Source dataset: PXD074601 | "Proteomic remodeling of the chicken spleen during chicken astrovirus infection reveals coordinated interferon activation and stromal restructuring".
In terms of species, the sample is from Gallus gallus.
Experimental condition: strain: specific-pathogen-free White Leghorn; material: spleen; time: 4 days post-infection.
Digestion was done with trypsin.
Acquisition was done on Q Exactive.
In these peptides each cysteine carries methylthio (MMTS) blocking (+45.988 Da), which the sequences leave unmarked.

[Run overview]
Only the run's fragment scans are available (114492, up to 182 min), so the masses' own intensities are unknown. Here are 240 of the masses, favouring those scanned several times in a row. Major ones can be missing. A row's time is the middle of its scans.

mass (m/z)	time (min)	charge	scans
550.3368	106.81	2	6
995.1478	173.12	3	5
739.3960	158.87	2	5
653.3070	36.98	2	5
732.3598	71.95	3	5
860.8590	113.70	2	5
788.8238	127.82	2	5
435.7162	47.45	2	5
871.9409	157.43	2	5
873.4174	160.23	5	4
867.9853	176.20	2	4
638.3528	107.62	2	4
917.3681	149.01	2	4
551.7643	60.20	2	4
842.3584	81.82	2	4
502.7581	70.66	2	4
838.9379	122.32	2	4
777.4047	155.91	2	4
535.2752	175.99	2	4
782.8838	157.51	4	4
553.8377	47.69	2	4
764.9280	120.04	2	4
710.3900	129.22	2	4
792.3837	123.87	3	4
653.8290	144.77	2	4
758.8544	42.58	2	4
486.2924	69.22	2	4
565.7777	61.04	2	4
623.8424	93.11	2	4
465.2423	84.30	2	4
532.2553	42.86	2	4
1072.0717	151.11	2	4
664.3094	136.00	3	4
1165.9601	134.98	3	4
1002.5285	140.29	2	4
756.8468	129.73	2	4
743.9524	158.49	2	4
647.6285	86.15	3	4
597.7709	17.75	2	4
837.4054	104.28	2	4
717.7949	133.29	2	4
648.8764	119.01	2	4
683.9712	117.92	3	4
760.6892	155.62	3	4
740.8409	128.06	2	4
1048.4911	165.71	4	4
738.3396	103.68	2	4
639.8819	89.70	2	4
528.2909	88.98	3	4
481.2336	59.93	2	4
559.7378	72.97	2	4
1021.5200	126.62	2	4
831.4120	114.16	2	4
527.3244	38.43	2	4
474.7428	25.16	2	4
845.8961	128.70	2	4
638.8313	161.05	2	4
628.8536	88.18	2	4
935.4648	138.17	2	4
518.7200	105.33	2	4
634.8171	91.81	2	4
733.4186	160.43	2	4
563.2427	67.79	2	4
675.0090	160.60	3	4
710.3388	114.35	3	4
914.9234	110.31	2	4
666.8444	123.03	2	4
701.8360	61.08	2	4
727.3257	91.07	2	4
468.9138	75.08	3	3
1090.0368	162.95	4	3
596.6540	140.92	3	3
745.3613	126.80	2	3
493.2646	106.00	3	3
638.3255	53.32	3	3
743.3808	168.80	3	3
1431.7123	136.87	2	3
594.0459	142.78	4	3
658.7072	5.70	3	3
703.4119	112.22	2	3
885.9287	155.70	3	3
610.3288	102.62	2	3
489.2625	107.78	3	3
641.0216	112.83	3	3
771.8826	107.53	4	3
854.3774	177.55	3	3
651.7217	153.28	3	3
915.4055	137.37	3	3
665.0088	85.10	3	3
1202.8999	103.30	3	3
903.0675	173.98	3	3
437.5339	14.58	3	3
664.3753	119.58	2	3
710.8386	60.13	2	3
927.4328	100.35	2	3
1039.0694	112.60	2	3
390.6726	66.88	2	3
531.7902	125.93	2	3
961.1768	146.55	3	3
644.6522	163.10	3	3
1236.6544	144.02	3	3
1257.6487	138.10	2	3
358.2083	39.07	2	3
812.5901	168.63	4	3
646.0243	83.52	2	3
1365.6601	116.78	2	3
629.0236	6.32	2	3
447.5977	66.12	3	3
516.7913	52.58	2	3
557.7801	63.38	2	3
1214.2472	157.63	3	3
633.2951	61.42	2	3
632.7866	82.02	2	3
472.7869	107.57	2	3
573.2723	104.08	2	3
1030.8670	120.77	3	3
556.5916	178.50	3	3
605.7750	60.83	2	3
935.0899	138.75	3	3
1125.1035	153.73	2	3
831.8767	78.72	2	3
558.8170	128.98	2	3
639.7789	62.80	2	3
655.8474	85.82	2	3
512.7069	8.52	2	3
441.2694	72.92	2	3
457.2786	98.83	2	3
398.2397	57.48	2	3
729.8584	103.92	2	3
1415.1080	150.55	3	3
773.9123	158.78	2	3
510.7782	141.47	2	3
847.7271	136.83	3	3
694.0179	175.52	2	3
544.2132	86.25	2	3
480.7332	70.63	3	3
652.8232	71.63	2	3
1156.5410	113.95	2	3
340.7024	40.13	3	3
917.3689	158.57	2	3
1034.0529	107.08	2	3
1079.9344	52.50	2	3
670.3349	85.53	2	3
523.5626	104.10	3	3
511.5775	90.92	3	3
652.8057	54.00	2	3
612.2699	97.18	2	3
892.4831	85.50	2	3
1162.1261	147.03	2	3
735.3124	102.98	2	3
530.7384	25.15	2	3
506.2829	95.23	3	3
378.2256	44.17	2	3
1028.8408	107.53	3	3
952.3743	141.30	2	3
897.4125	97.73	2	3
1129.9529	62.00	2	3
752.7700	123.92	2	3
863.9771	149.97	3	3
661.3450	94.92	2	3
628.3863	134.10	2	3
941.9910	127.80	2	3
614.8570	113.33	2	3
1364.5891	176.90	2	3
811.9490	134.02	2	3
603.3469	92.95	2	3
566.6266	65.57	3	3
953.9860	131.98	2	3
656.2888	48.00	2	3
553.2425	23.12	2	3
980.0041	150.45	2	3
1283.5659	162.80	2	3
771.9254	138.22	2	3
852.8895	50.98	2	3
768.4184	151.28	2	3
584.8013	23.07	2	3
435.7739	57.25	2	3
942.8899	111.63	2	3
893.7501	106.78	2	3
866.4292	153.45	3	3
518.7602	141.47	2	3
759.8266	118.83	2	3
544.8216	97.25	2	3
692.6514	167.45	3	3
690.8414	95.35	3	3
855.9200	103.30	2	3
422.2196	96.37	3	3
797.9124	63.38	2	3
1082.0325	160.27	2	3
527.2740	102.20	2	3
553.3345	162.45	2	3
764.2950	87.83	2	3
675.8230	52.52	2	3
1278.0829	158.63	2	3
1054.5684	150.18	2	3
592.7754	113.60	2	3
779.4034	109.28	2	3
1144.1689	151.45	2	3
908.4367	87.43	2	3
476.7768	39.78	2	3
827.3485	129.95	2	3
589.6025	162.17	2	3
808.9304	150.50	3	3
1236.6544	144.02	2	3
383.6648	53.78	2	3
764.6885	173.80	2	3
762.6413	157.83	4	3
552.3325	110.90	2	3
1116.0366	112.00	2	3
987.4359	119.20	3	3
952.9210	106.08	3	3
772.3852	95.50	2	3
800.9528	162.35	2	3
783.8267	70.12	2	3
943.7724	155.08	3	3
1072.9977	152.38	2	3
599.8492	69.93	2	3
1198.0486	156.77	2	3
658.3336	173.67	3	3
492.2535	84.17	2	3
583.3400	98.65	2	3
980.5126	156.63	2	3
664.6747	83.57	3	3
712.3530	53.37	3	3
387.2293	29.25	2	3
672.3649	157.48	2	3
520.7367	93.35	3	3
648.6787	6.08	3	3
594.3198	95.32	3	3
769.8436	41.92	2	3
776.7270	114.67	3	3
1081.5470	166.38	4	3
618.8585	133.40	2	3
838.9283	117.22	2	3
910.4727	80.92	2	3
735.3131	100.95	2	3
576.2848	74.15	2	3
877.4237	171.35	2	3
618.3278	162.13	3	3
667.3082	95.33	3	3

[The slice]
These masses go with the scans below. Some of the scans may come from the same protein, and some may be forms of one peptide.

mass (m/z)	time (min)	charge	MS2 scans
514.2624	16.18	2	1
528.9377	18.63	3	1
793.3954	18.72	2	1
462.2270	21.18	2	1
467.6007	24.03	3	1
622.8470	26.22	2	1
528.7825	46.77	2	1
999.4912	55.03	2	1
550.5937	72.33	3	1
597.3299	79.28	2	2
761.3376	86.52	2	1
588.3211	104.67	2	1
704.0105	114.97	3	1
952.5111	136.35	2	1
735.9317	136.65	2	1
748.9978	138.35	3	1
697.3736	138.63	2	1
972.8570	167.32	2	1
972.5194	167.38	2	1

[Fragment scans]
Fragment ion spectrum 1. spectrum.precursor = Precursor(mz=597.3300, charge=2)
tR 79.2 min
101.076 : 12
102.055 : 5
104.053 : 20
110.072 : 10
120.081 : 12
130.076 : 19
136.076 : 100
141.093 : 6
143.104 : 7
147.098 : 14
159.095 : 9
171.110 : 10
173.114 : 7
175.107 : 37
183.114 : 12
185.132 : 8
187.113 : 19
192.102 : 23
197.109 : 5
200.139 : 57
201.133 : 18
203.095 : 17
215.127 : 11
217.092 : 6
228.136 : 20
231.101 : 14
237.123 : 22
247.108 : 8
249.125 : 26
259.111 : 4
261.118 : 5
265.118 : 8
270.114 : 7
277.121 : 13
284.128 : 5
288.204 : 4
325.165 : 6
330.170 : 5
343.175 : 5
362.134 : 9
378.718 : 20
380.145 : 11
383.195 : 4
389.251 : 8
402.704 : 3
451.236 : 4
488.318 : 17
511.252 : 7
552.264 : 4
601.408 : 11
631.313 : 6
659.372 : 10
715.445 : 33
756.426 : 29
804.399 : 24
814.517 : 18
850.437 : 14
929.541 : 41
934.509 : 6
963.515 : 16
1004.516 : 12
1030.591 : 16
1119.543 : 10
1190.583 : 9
Best candidate: TYDPLIKSTR (very weak, 25%)
From: Semaphorin-3D (SEMA3D, Q90663), if the peptide is right
Peak assignments:
136.076  imm Y
929.541  y8
237.123  a2
814.517  y7
380.145  b3
362.134  b3-H2O
265.118  b2
247.108  b2-H2O
451.236  b8-NH3^2

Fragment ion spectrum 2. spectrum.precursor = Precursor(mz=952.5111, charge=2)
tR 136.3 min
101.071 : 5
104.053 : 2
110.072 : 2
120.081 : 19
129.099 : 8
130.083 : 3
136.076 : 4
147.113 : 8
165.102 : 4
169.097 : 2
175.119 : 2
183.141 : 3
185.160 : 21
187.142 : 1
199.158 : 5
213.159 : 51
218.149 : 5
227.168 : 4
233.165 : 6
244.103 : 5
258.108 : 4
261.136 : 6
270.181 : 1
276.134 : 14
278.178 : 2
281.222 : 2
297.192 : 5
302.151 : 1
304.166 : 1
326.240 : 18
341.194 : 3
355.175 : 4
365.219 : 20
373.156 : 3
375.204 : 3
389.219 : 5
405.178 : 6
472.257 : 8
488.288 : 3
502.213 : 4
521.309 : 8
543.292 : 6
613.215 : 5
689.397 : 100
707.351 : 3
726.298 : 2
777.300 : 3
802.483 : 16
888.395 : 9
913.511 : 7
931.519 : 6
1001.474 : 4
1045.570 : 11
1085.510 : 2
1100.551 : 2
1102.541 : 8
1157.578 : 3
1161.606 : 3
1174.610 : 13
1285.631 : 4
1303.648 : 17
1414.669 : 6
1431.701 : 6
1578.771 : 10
Best candidate: VLIFQEENEIPAGVFAK (very strong, 99%)
From: Caveolae associated protein 2 (PRKCDBP, A0A8V0Y807)
Peak assignments:
689.397  y7
213.159  b2
365.219  y3
120.081  imm F
326.240  b3
1303.648  y12
802.483  y8
276.134  int. FQ
1174.610  y11
1045.570  y10
1578.771  y14
1102.541  b9
472.257  int. PAGVF
521.309  y5
147.113  y1
913.511  y9-H2O
543.292  int. PAGVFA
1431.701  y13
931.519  y9
1414.669  y13-NH3
405.178  int. FQE
218.149  y2
101.071  imm Q
389.219  int. IFQ
1285.631  y12-H2O
258.108  int. QE
707.351  y13-H2O^2
375.204  int. AGVF
1157.578  y11-NH3
169.097  int. PA
1085.510  b9-NH3
304.166  int. GVF

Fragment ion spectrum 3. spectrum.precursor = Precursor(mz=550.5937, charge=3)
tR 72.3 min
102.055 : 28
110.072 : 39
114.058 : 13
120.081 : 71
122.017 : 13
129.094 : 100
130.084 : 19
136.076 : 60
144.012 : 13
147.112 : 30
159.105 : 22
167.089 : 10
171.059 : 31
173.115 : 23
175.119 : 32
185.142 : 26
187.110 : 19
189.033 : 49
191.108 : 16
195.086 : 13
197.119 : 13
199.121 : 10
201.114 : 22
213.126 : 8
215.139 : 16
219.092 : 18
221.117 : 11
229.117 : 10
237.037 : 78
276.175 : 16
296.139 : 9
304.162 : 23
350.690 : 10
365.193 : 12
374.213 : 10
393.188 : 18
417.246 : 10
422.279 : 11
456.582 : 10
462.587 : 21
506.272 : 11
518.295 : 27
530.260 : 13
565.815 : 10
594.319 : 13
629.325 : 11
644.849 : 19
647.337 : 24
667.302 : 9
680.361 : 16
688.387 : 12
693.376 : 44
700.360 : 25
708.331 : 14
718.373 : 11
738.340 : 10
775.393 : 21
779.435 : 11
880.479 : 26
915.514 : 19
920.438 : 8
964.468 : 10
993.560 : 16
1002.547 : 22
Best candidate: DCPTGHLTVEEFKK (very strong, 99%)
From: Hippocalcin-like protein 1 (HPCAL1, P42324)
Peak assignments:
237.037  a2
120.081  imm F
693.376  y12^2
110.072  imm H
147.112  y1
102.055  imm E
880.479  y7
462.587  y12^3
644.849  y11^2
393.188  int. PTGH
993.560  y8
680.361  y5
594.319  y10^2
422.279  y3
506.272  int. PTGHL
779.435  y6
565.815  y9^2
Looks chimeric with: IAGHAEEYGAETLER, charge 3, m/z 549.27; its peaks: y1 175.119, y2 304.162, y3 417.246, y4 518.295, y5 647.337, b7 708.331, y6 718.373, y7 775.393

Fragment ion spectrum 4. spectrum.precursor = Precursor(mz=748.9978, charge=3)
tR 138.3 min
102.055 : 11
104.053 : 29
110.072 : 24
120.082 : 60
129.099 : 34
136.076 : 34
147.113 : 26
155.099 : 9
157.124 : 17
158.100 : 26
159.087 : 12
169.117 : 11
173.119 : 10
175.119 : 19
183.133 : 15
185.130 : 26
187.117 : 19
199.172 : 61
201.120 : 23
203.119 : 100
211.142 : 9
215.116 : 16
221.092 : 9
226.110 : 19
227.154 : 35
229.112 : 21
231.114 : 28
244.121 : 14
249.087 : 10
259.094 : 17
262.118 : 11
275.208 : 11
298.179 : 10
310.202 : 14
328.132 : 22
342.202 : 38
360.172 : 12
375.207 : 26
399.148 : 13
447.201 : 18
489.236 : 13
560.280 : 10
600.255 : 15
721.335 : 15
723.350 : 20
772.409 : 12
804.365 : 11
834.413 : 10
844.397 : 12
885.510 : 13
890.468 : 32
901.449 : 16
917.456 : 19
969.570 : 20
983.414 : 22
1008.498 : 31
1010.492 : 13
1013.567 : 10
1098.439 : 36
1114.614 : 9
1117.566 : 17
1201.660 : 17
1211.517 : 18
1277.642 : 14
Best candidate: MVEEVFNNAIDCLSDEDKK (strong, 90%)
From: Exosome RNA helicase MTR4 (SKIV2L2, A0A8V0YUC5)
Peak assignments:
203.119  a2
120.082  imm F
1098.439  y9
104.053  imm M
231.114  b2
147.113  y1
983.414  y8
1211.517  y10
447.201  int. FNNA
721.335  y6
102.055  imm E
275.208  y2
834.413  y7
Looks chimeric with: LLDVLSGHEGPISSLSFNPMK, charge 3, m/z 747.72; its peaks: b3 342.202, y3 375.207, y6 723.350, y9 1010.492, y12 1277.642

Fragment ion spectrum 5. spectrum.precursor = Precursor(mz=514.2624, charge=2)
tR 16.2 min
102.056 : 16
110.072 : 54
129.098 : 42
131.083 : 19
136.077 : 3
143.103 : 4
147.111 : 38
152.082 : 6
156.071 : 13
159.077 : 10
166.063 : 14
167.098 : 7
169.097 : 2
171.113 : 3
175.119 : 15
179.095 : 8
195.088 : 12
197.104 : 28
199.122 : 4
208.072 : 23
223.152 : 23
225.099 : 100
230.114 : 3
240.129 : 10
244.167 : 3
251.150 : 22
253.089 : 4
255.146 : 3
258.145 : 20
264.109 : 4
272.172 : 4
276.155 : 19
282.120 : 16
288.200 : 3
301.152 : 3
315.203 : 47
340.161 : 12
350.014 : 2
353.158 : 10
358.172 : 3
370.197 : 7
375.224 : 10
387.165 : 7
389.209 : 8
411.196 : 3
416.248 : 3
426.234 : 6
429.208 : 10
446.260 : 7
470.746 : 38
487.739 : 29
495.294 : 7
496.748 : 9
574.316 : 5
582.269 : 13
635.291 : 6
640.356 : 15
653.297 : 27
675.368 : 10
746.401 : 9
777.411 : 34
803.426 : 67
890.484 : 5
Best candidate: SHGATGAAVEK (very strong, 99%)
From: Caveolae associated protein 2 (PRKCDBP, A0A8V0Y807)
Peak assignments:
225.099  b2
803.426  y9
110.072  imm H
147.111  y1
470.746  y10^2
197.104  a2
653.297  b8
258.145  y2-H2O
276.155  y2
131.083  int. TG-CO
282.120  b3
102.056  imm E
582.269  b7
195.088  int. HG
159.077  int. TG
375.224  y3
675.368  y7
353.158  b4
746.401  y8
446.260  y4
635.291  b8-H2O
574.316  y6
264.109  b3-H2O
171.113  int. AV
230.114  int. GAT
301.152  int. ATGA

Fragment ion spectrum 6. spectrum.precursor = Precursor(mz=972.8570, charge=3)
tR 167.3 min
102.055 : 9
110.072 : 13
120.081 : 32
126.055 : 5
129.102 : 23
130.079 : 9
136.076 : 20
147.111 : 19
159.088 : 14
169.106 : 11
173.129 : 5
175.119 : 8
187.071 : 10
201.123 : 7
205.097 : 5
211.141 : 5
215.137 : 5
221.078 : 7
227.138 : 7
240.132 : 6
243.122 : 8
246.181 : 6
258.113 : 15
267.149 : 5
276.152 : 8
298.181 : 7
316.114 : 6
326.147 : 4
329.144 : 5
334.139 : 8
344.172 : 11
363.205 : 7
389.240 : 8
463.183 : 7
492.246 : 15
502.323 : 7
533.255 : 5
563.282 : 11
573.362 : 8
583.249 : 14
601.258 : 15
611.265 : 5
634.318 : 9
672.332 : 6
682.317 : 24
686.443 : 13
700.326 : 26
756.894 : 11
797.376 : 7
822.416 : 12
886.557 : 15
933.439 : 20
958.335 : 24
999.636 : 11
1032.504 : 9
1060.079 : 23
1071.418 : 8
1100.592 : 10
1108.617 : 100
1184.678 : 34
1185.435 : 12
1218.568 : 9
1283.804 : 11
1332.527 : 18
Best candidate: GEAAGGSAVPPPAEAAGGGQVNALTVLALLEK with an M+1 precursor (strong, 90%)
From: Caveolae associated protein 2 (PRKCDBP, A0A8V0Y807)
Peak assignments:
1108.617  y23^2
1184.678  y25-H2O^2
700.326  b9
682.317  b9-H2O
129.102  y1-H2O
1060.079  y22^2
147.111  y1
601.258  b8
492.246  int. PPPAE
258.113  b3
886.557  y8
583.249  b8-H2O
686.443  y6
1283.804  y12
563.282  int. PPPAEA
999.636  y9
187.071  b2
102.055  imm E
573.362  y5
389.240  y3
276.152  y2
502.323  y4
201.123  int. TV
797.376  b10
363.205  int. PPPA
672.332  a9
215.137  int. LT
173.129  int. TV-CO
329.144  b4

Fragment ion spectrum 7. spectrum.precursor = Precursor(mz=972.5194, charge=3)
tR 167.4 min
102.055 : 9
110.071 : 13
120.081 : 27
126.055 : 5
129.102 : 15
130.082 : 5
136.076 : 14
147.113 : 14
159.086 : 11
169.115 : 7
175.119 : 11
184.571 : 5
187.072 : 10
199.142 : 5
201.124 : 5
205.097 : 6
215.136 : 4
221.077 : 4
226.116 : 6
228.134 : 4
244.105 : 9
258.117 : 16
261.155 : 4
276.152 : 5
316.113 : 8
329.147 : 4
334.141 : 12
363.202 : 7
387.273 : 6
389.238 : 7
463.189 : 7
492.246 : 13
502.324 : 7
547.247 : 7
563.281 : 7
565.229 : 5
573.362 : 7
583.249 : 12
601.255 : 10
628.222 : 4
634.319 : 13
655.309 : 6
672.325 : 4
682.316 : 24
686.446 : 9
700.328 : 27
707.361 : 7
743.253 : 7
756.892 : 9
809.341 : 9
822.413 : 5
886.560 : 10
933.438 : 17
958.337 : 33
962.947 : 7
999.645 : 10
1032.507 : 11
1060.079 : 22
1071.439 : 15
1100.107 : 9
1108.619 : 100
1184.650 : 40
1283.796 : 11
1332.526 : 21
Best candidate: GEAAGGSAVPPPAEAAGGGQVNALTVLALLEK (strong, 90%)
From: Caveolae associated protein 2 (PRKCDBP, A0A8V0Y807)
Peak assignments:
1108.619  y23^2
700.328  b9
682.316  b9-H2O
129.102  y1-H2O
147.113  y1
492.246  int. PPPAE
583.249  b8-H2O
1283.796  y12
601.255  b8
187.072  b2
886.560  y8
999.645  y9
102.055  imm E
686.446  y6
1100.107  y23-NH3^2
363.202  int. PPPA
502.324  y4
573.362  y5
563.281  int. PPPAEA
389.238  y3
201.124  int. TV
276.152  y2
228.134  int. QV
329.147  b4

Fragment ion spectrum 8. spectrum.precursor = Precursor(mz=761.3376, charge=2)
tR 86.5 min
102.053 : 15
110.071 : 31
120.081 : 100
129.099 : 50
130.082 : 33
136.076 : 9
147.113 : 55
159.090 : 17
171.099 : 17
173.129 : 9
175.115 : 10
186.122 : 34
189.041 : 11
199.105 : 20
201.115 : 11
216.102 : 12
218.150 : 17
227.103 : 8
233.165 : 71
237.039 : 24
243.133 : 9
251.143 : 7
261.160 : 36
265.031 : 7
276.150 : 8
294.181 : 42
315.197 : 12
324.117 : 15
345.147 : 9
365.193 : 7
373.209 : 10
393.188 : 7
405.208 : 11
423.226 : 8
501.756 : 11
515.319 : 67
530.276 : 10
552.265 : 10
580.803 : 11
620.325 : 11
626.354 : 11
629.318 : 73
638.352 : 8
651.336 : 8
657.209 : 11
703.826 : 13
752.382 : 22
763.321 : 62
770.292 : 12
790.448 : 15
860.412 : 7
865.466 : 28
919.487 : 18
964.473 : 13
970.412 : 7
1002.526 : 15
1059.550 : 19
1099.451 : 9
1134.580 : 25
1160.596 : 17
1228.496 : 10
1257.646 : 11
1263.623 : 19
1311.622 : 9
Relative to scan 3, the neutral mass is about 128.10 Da lighter. Recurring here: scan 3's y1. Moved by the same mass: that scan's y3 to 294.181 (y2 here), y5 to 552.265 (y4 here), y6 to 651.336 (y5 here), y7 to 752.382 (y6 here), y8 to 865.466 (y7 here).
Best candidate: DCPTGHLTVEEFK (very strong, 99%)
From: Hippocalcin-like protein 1 (HPCAL1, P42324)
Peak assignments:
120.081  imm F
147.113  y1
294.181  y2
110.071  imm H
865.466  y7
237.039  a2
752.382  y6
199.105  int. PT
1059.550  y9
1160.596  y10
102.053  imm E
1002.526  y8
703.826  y12^2
770.292  b7
1257.646  y11
405.208  y3-H2O
657.209  b6
620.325  y11-H2O^2
580.803  y10^2
1228.496  b11
530.276  y9^2
552.265  y4
1099.451  b10
423.226  y3
651.336  y5
393.188  int. PTGH
265.031  b2
970.412  b9

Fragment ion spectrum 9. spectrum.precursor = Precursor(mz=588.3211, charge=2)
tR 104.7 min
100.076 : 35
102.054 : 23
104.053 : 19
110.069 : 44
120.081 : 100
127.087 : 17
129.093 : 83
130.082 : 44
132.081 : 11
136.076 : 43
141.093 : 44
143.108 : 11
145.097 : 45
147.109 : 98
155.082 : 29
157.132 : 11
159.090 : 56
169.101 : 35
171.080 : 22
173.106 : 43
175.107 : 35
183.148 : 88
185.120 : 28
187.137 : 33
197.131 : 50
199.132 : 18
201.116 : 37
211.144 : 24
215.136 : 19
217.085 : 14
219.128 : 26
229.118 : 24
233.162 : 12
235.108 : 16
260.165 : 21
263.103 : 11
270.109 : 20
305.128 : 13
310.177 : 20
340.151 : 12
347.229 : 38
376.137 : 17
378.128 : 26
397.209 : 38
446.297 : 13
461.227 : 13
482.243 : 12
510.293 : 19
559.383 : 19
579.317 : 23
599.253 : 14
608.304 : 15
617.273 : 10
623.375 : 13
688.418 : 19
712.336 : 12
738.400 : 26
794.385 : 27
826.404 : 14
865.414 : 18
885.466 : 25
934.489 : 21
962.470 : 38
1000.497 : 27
Best candidate: QLDMELVSIK (strong, 90%)
From: REST corepressor 1 (RCOR1, A0A8V0YYD9)
Peak assignments:
347.229  y3
102.054  imm E
579.317  precursor-H2O^2
934.489  y8
688.418  y6
559.383  y5
104.053  imm M
599.253  b5-H2O
446.297  y4
340.151  b3-NH3
712.336  b6-H2O

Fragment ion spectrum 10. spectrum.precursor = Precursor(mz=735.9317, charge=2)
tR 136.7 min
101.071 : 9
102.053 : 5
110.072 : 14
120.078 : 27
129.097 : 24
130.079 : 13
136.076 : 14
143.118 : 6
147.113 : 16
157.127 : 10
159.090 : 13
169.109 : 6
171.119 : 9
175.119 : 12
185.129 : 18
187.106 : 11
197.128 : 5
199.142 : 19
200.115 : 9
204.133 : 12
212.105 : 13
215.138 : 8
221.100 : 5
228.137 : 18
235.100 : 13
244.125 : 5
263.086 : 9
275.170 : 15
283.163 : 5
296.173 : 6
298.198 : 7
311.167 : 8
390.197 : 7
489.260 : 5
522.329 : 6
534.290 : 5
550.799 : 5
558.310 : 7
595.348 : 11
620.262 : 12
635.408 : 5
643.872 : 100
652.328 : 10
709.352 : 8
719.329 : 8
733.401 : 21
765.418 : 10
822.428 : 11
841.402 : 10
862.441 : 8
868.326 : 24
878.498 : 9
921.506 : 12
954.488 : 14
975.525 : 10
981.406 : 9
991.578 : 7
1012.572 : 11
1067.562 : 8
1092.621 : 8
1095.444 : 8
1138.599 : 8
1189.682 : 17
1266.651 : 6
Best candidate: IAPPTLLLYVDAGK (very strong, 99%)
From: Adenylate kinase isoenzyme 1 (AK1, P05081)
Peak assignments:
643.872  y12^2
185.129  b2
1189.682  y11
147.113  y1
275.170  y3
136.076  imm Y
204.133  y2
187.106  y2-NH3
595.348  y11^2
765.418  y7
652.328  y6
878.498  y8
1092.621  y10
390.197  y4
991.578  y9
522.329  int. PPTLL
489.260  y5
635.408  int. PPTLLL
Looks chimeric with: TLHVEEIVPNVIEPSFGIGR, charge 3, m/z 736.07; its peaks: y1 175.119, b2 215.138, b6 709.352, y7 733.401, y8 862.441, b8 921.506, y9 975.525

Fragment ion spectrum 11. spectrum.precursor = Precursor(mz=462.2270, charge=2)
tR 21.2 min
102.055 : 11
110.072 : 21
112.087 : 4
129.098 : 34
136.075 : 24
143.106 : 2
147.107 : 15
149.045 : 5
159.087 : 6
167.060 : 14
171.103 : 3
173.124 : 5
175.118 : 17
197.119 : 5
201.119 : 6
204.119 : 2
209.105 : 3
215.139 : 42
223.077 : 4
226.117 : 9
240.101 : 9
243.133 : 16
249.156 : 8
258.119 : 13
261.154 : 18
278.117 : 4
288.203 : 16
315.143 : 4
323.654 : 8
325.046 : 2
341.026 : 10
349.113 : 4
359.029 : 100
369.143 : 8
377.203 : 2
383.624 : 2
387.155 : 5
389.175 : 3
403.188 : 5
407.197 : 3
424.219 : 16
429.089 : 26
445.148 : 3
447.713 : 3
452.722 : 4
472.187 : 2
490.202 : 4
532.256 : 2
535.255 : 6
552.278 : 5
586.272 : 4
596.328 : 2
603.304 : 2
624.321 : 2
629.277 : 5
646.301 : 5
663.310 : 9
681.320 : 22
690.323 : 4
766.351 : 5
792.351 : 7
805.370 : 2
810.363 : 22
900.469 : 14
Best candidate: LEEQYNK (very strong, 99%)
From: Exosome RNA helicase MTR4 (SKIV2L2, A0A8V0YUC5)
Peak assignments:
215.139  a2
136.075  imm Y
810.363  y6
681.320  y5
261.154  y2
424.219  y3
243.133  b2
102.055  imm E
792.351  y6-H2O
535.255  y4-NH3
552.278  y4
407.197  y3-NH3

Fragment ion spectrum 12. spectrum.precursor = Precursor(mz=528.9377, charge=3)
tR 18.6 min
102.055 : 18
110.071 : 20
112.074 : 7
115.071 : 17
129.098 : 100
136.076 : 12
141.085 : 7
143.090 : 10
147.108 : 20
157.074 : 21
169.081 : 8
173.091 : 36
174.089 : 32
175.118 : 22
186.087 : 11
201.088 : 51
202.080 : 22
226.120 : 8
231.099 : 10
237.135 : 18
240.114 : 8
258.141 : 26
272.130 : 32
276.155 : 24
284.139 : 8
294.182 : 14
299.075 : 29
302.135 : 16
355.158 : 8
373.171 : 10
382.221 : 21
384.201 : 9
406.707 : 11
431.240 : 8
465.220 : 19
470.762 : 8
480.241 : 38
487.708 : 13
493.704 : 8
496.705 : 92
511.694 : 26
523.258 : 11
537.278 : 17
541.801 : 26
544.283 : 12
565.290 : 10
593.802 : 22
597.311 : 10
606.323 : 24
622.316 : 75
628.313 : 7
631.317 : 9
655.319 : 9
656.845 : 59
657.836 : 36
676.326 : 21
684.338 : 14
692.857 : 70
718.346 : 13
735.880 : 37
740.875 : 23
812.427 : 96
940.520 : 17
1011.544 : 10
Best candidate: NSATEAAKPARPDEK (very strong, 99%)
From: Exosome RNA helicase MTR4 (SKIV2L2, A0A8V0YUC5)
Peak assignments:
812.427  y7
656.845  y12^2
735.880  y14^2
174.089  a2
258.141  y2-H2O
541.801  y10^2
276.155  y2
606.323  y11^2
202.080  b2
102.055  imm E
940.520  y8
537.278  int. PARPD
302.135  int. ATE
523.258  precursor-NH3^3
597.311  y11-H2O^2
373.171  y3-H2O
470.762  y8^2

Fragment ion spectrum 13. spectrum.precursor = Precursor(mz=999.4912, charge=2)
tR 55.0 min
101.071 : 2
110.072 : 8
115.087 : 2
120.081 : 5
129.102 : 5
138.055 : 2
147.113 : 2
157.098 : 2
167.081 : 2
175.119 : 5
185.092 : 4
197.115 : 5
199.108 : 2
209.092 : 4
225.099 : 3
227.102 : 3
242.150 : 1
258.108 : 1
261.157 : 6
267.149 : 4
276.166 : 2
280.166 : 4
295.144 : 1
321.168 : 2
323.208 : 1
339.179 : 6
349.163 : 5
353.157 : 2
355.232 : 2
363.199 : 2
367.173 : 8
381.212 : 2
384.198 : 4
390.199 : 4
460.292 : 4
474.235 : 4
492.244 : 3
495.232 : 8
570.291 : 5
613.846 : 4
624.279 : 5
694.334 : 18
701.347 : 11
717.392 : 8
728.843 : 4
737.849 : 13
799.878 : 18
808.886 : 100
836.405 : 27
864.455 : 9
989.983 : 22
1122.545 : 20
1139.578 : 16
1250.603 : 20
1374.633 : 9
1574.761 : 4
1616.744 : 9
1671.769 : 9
Best candidate: EPVPSITEGKEEPVDENK with an M+1 precursor (strong, 90%)
From: Caveolae associated protein 2 (PRKCDBP, A0A8V0Y807)
Peak assignments:
836.405  y15^2
989.983  precursor-H2O^2
701.347  y6
1374.633  y12
261.157  y2
129.102  y1-H2O
390.199  y3
209.092  b2-H2O
1574.761  y14
492.244  b5-H2O
227.102  b2
381.212  int. PVPS
199.108  a2
147.113  y1

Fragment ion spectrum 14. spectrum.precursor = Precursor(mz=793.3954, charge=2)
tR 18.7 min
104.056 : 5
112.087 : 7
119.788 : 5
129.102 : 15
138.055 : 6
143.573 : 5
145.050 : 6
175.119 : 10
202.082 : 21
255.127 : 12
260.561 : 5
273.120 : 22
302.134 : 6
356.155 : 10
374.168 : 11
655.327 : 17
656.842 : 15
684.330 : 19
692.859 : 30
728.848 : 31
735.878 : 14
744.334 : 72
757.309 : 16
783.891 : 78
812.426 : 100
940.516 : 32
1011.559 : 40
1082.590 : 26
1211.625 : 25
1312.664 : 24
Best candidate: NSATEAAKPARPDEK with an M+1 precursor (strong, 90%)
From: Exosome RNA helicase MTR4 (SKIV2L2, A0A8V0YUC5)
Peak assignments:
812.426  y7
783.891  precursor-H2O^2
1011.559  y9
940.516  y8
1082.590  y10
1211.625  y11
1312.664  y12
273.120  b3
202.082  b2
655.327  b13^2
129.102  y1-H2O
656.842  y12^2
735.878  y14^2
374.168  b4
356.155  b4-H2O
112.087  imm R-NH3
302.134  int. ATE

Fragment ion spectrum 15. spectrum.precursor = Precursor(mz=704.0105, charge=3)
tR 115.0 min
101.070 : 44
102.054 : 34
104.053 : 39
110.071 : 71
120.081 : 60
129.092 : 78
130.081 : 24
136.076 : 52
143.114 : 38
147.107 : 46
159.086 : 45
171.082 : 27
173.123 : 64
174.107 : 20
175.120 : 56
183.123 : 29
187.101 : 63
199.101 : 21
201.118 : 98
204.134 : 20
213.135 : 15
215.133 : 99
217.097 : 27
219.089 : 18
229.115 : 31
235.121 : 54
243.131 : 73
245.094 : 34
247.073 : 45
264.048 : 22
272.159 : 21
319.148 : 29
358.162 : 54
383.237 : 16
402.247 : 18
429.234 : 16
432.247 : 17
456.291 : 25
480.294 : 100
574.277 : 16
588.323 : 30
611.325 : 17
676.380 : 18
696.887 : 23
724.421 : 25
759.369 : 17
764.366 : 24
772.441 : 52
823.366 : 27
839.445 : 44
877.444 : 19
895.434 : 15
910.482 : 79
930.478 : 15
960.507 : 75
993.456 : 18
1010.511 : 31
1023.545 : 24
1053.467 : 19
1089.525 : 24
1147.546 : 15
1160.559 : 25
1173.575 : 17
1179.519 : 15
Best candidate: LEDVASEDNNLADLMPHVK (strong, 90%)
From: Exosome RNA helicase MTR4 (SKIV2L2, A0A8V0YUC5)
Peak assignments:
480.294  y4
910.482  y8
243.131  b2
110.071  imm H
358.162  b3
839.445  y7
104.053  imm M
102.054  imm E
724.421  y6
611.325  y5
383.237  y3

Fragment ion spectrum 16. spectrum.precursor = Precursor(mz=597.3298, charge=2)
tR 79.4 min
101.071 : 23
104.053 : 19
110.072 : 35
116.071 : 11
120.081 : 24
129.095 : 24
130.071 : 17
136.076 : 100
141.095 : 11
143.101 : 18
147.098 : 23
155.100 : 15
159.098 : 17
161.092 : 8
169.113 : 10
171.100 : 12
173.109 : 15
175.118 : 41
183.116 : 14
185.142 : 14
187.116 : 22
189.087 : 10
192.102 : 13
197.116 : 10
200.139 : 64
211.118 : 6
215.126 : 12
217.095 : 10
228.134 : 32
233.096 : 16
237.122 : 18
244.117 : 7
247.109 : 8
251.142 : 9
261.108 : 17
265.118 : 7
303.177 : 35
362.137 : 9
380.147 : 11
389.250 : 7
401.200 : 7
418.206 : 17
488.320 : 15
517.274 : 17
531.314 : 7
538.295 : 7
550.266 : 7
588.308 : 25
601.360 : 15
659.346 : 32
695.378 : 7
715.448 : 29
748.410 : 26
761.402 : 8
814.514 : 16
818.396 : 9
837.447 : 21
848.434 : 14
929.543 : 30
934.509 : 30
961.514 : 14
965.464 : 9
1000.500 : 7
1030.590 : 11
Best candidate: TYDPLIKSTR (very weak, 30%)
From: Semaphorin-3D (SEMA3D, Q90663), if the peptide is right
Peak assignments:
136.076  imm Y
175.118  y1
929.543  y8
237.122  a2
814.514  y7
380.147  b3
362.137  b3-H2O
247.109  b2-H2O
538.295  y9-NH3^2
265.118  b2

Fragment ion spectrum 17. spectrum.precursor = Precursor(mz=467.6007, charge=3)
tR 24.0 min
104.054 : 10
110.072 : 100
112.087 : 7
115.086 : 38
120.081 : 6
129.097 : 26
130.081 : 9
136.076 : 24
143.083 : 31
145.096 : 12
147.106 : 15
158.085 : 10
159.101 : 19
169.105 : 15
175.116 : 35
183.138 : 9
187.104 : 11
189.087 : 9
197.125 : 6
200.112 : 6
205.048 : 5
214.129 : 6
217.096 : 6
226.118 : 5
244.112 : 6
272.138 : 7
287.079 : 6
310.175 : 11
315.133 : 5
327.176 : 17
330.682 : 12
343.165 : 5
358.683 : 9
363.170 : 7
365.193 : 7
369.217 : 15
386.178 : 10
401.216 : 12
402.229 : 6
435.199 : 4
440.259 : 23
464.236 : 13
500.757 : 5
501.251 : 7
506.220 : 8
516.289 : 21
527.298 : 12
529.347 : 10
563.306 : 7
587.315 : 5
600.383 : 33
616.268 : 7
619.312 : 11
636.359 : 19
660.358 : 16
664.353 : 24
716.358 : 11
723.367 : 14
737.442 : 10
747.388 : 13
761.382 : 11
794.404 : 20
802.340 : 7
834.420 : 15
Best candidate: RLEQHHAQLLR (very strong, 99%)
From: Caveolae associated protein 2 (PRKCDBP, A0A8V0Y807)
Peak assignments:
110.072  imm H
175.116  y1
600.383  y5
664.353  b5
636.359  a5
527.298  b4
401.216  b6^2
529.347  y4
737.442  y6
112.087  imm R-NH3
500.757  b8^2
Looks chimeric with: VSSPVTSEK, charge 2, m/z 467.25; its peaks: y4 464.236, y5 563.306, y6 660.358, y7 747.388, y8 834.420

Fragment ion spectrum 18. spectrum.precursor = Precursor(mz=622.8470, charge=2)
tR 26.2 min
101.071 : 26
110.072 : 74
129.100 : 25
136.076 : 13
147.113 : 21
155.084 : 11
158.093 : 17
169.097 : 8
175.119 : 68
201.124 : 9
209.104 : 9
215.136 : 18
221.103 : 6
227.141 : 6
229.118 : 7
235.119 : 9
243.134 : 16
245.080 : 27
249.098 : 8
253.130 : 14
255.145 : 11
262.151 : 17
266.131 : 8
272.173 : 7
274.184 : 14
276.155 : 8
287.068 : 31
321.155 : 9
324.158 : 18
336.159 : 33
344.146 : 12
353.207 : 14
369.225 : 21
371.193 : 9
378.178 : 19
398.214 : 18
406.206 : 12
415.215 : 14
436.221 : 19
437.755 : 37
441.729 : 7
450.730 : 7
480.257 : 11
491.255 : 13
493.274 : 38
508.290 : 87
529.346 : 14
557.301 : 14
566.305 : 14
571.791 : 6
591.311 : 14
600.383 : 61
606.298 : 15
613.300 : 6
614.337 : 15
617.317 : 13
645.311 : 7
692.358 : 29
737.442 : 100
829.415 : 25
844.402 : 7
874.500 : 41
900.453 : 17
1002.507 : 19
Against scan 17, this peptide measures about 156.10 Da lighter. Recurring here: scan 17's y1, y4, y5 and y6. Shifted by that mass: that scan's b4 to 371.193 (b3 here).
Best candidate: LEQHHAQLLR (very strong, 99%)
From: Caveolae associated protein 2 (PRKCDBP, A0A8V0Y807)
Peak assignments:
737.442  y6
110.072  imm H
175.119  y1
600.383  y5
874.500  y7
493.274  y8-NH3^2
437.755  y7^2
101.071  imm Q
369.225  y6^2
158.093  y1-NH3
243.134  b2
614.337  precursor-NH3^2
566.305  y9^2
557.301  y9-H2O^2
529.346  y4
617.317  a5
371.193  b3
209.104  int. HA
844.402  b7
645.311  b5

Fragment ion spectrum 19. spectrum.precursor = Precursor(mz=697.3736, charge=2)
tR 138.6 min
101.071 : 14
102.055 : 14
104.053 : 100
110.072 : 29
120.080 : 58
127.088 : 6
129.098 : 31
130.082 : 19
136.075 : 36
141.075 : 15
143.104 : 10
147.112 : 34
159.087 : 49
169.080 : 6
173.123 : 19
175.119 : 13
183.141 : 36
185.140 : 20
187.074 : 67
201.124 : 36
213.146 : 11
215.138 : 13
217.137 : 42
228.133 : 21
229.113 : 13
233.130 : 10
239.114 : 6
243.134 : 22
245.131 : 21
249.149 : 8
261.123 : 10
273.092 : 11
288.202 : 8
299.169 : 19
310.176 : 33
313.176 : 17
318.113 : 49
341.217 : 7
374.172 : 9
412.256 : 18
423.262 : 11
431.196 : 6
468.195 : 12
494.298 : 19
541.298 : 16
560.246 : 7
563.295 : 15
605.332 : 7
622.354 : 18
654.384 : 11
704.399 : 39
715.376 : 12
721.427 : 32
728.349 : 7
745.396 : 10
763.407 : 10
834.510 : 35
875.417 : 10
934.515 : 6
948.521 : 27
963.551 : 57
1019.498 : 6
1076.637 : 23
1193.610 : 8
Best candidate: GEMLEIVQAIYK (very strong, 99%)
From: Hippocalcin-like protein 1 (HPCAL1, P42324)
Peak assignments:
104.053  imm M
187.074  b2
963.551  y8
318.113  b3
217.137  int. ML-CO
704.399  y6-NH3
136.075  imm Y
834.510  y7
147.112  y1
310.176  y2
721.427  y6
1076.637  y9
243.134  int. LE
228.133  int. VQ
245.131  int. ML
494.298  y4
622.354  y5
412.256  int. IVQA
102.055  imm E
101.071  imm Q
215.138  int. LE-CO
423.262  y3
374.172  int. EML
605.332  y5-NH3
341.217  int. IVQ
560.246  b5
431.196  b4

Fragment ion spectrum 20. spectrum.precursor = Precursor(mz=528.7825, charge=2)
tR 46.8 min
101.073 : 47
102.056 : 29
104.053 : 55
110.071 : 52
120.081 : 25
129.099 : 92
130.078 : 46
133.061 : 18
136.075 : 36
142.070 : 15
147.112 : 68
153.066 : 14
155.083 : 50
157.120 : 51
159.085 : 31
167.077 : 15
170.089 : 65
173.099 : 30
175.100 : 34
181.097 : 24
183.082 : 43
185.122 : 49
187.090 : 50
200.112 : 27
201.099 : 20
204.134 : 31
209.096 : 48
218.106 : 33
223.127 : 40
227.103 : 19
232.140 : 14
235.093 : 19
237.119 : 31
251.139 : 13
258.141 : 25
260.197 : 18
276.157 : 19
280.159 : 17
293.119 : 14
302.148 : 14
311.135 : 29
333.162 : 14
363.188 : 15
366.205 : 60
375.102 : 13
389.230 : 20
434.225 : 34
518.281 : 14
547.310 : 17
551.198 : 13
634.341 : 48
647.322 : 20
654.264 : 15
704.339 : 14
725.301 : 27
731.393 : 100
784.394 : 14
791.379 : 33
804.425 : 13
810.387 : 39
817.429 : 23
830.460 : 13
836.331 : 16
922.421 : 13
Best candidate: EPVPSITEGK (very strong, 99%)
From: Caveolae associated protein 2 (PRKCDBP, A0A8V0Y807)
Peak assignments:
731.393  y7
147.112  y1
366.205  y7^2
634.341  y6
434.225  y4
204.134  y2
102.056  a1
227.103  b2
547.310  y5
830.460  y8

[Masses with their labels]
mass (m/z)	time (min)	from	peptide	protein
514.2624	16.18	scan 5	SHGATGAAVEK	PRKCDBP
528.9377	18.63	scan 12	NSATEAAKPARPDEK	SKIV2L2
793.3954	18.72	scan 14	NSATEAAKPARPDEK with an M+1 precursor	SKIV2L2
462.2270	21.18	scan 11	LEEQYNK	SKIV2L2
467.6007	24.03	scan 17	RLEQHHAQLLR	PRKCDBP
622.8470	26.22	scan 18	LEQHHAQLLR	PRKCDBP
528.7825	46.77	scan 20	EPVPSITEGK	PRKCDBP
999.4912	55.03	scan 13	EPVPSITEGKEEPVDENK with an M+1 precursor	PRKCDBP
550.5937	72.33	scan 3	DCPTGHLTVEEFKK	HPCAL1
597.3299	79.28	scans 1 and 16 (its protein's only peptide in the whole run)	TYDPLIKSTR (only a guess)	SEMA3D, if the peptide is right (rests on one peptide)
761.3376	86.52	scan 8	DCPTGHLTVEEFK	HPCAL1
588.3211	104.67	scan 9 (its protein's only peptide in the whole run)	QLDMELVSIK	RCOR1 (rests on one peptide)
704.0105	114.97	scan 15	LEDVASEDNNLADLMPHVK	SKIV2L2
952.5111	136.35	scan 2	VLIFQEENEIPAGVFAK	PRKCDBP
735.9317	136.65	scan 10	IAPPTLLLYVDAGK	AK1
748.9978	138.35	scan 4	MVEEVFNNAIDCLSDEDKK	SKIV2L2
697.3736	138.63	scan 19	GEMLEIVQAIYK	HPCAL1
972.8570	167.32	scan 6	GEAAGGSAVPPPAEAAGGGQVNALTVLALLEK with an M+1 precursor	PRKCDBP
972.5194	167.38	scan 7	GEAAGGSAVPPPAEAAGGGQVNALTVLALLEK	PRKCDBP

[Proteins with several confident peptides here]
- Scans 2, 5, 6, 7, 13, 17, 18 and 20: 7 peptides of Caveolae associated protein 2 (PRKCDBP, A0A8V0Y807). These scans cover residues 2-33, 72-82, 110-120 and 126-160 of its 392 residues.
- Scans 3, 8 and 19: 3 peptides of Hippocalcin-like protein 1 (HPCAL1, P42324). These scans cover residues 37-50 and 119-130 of its 193 residues.
- Scans 4, 11, 12, 14 and 15: 4 peptides of Exosome RNA helicase MTR4 (SKIV2L2, A0A8V0YUC5). These scans cover residues 137-155, 474-492, 663-669 and 764-778 of its 1097 residues.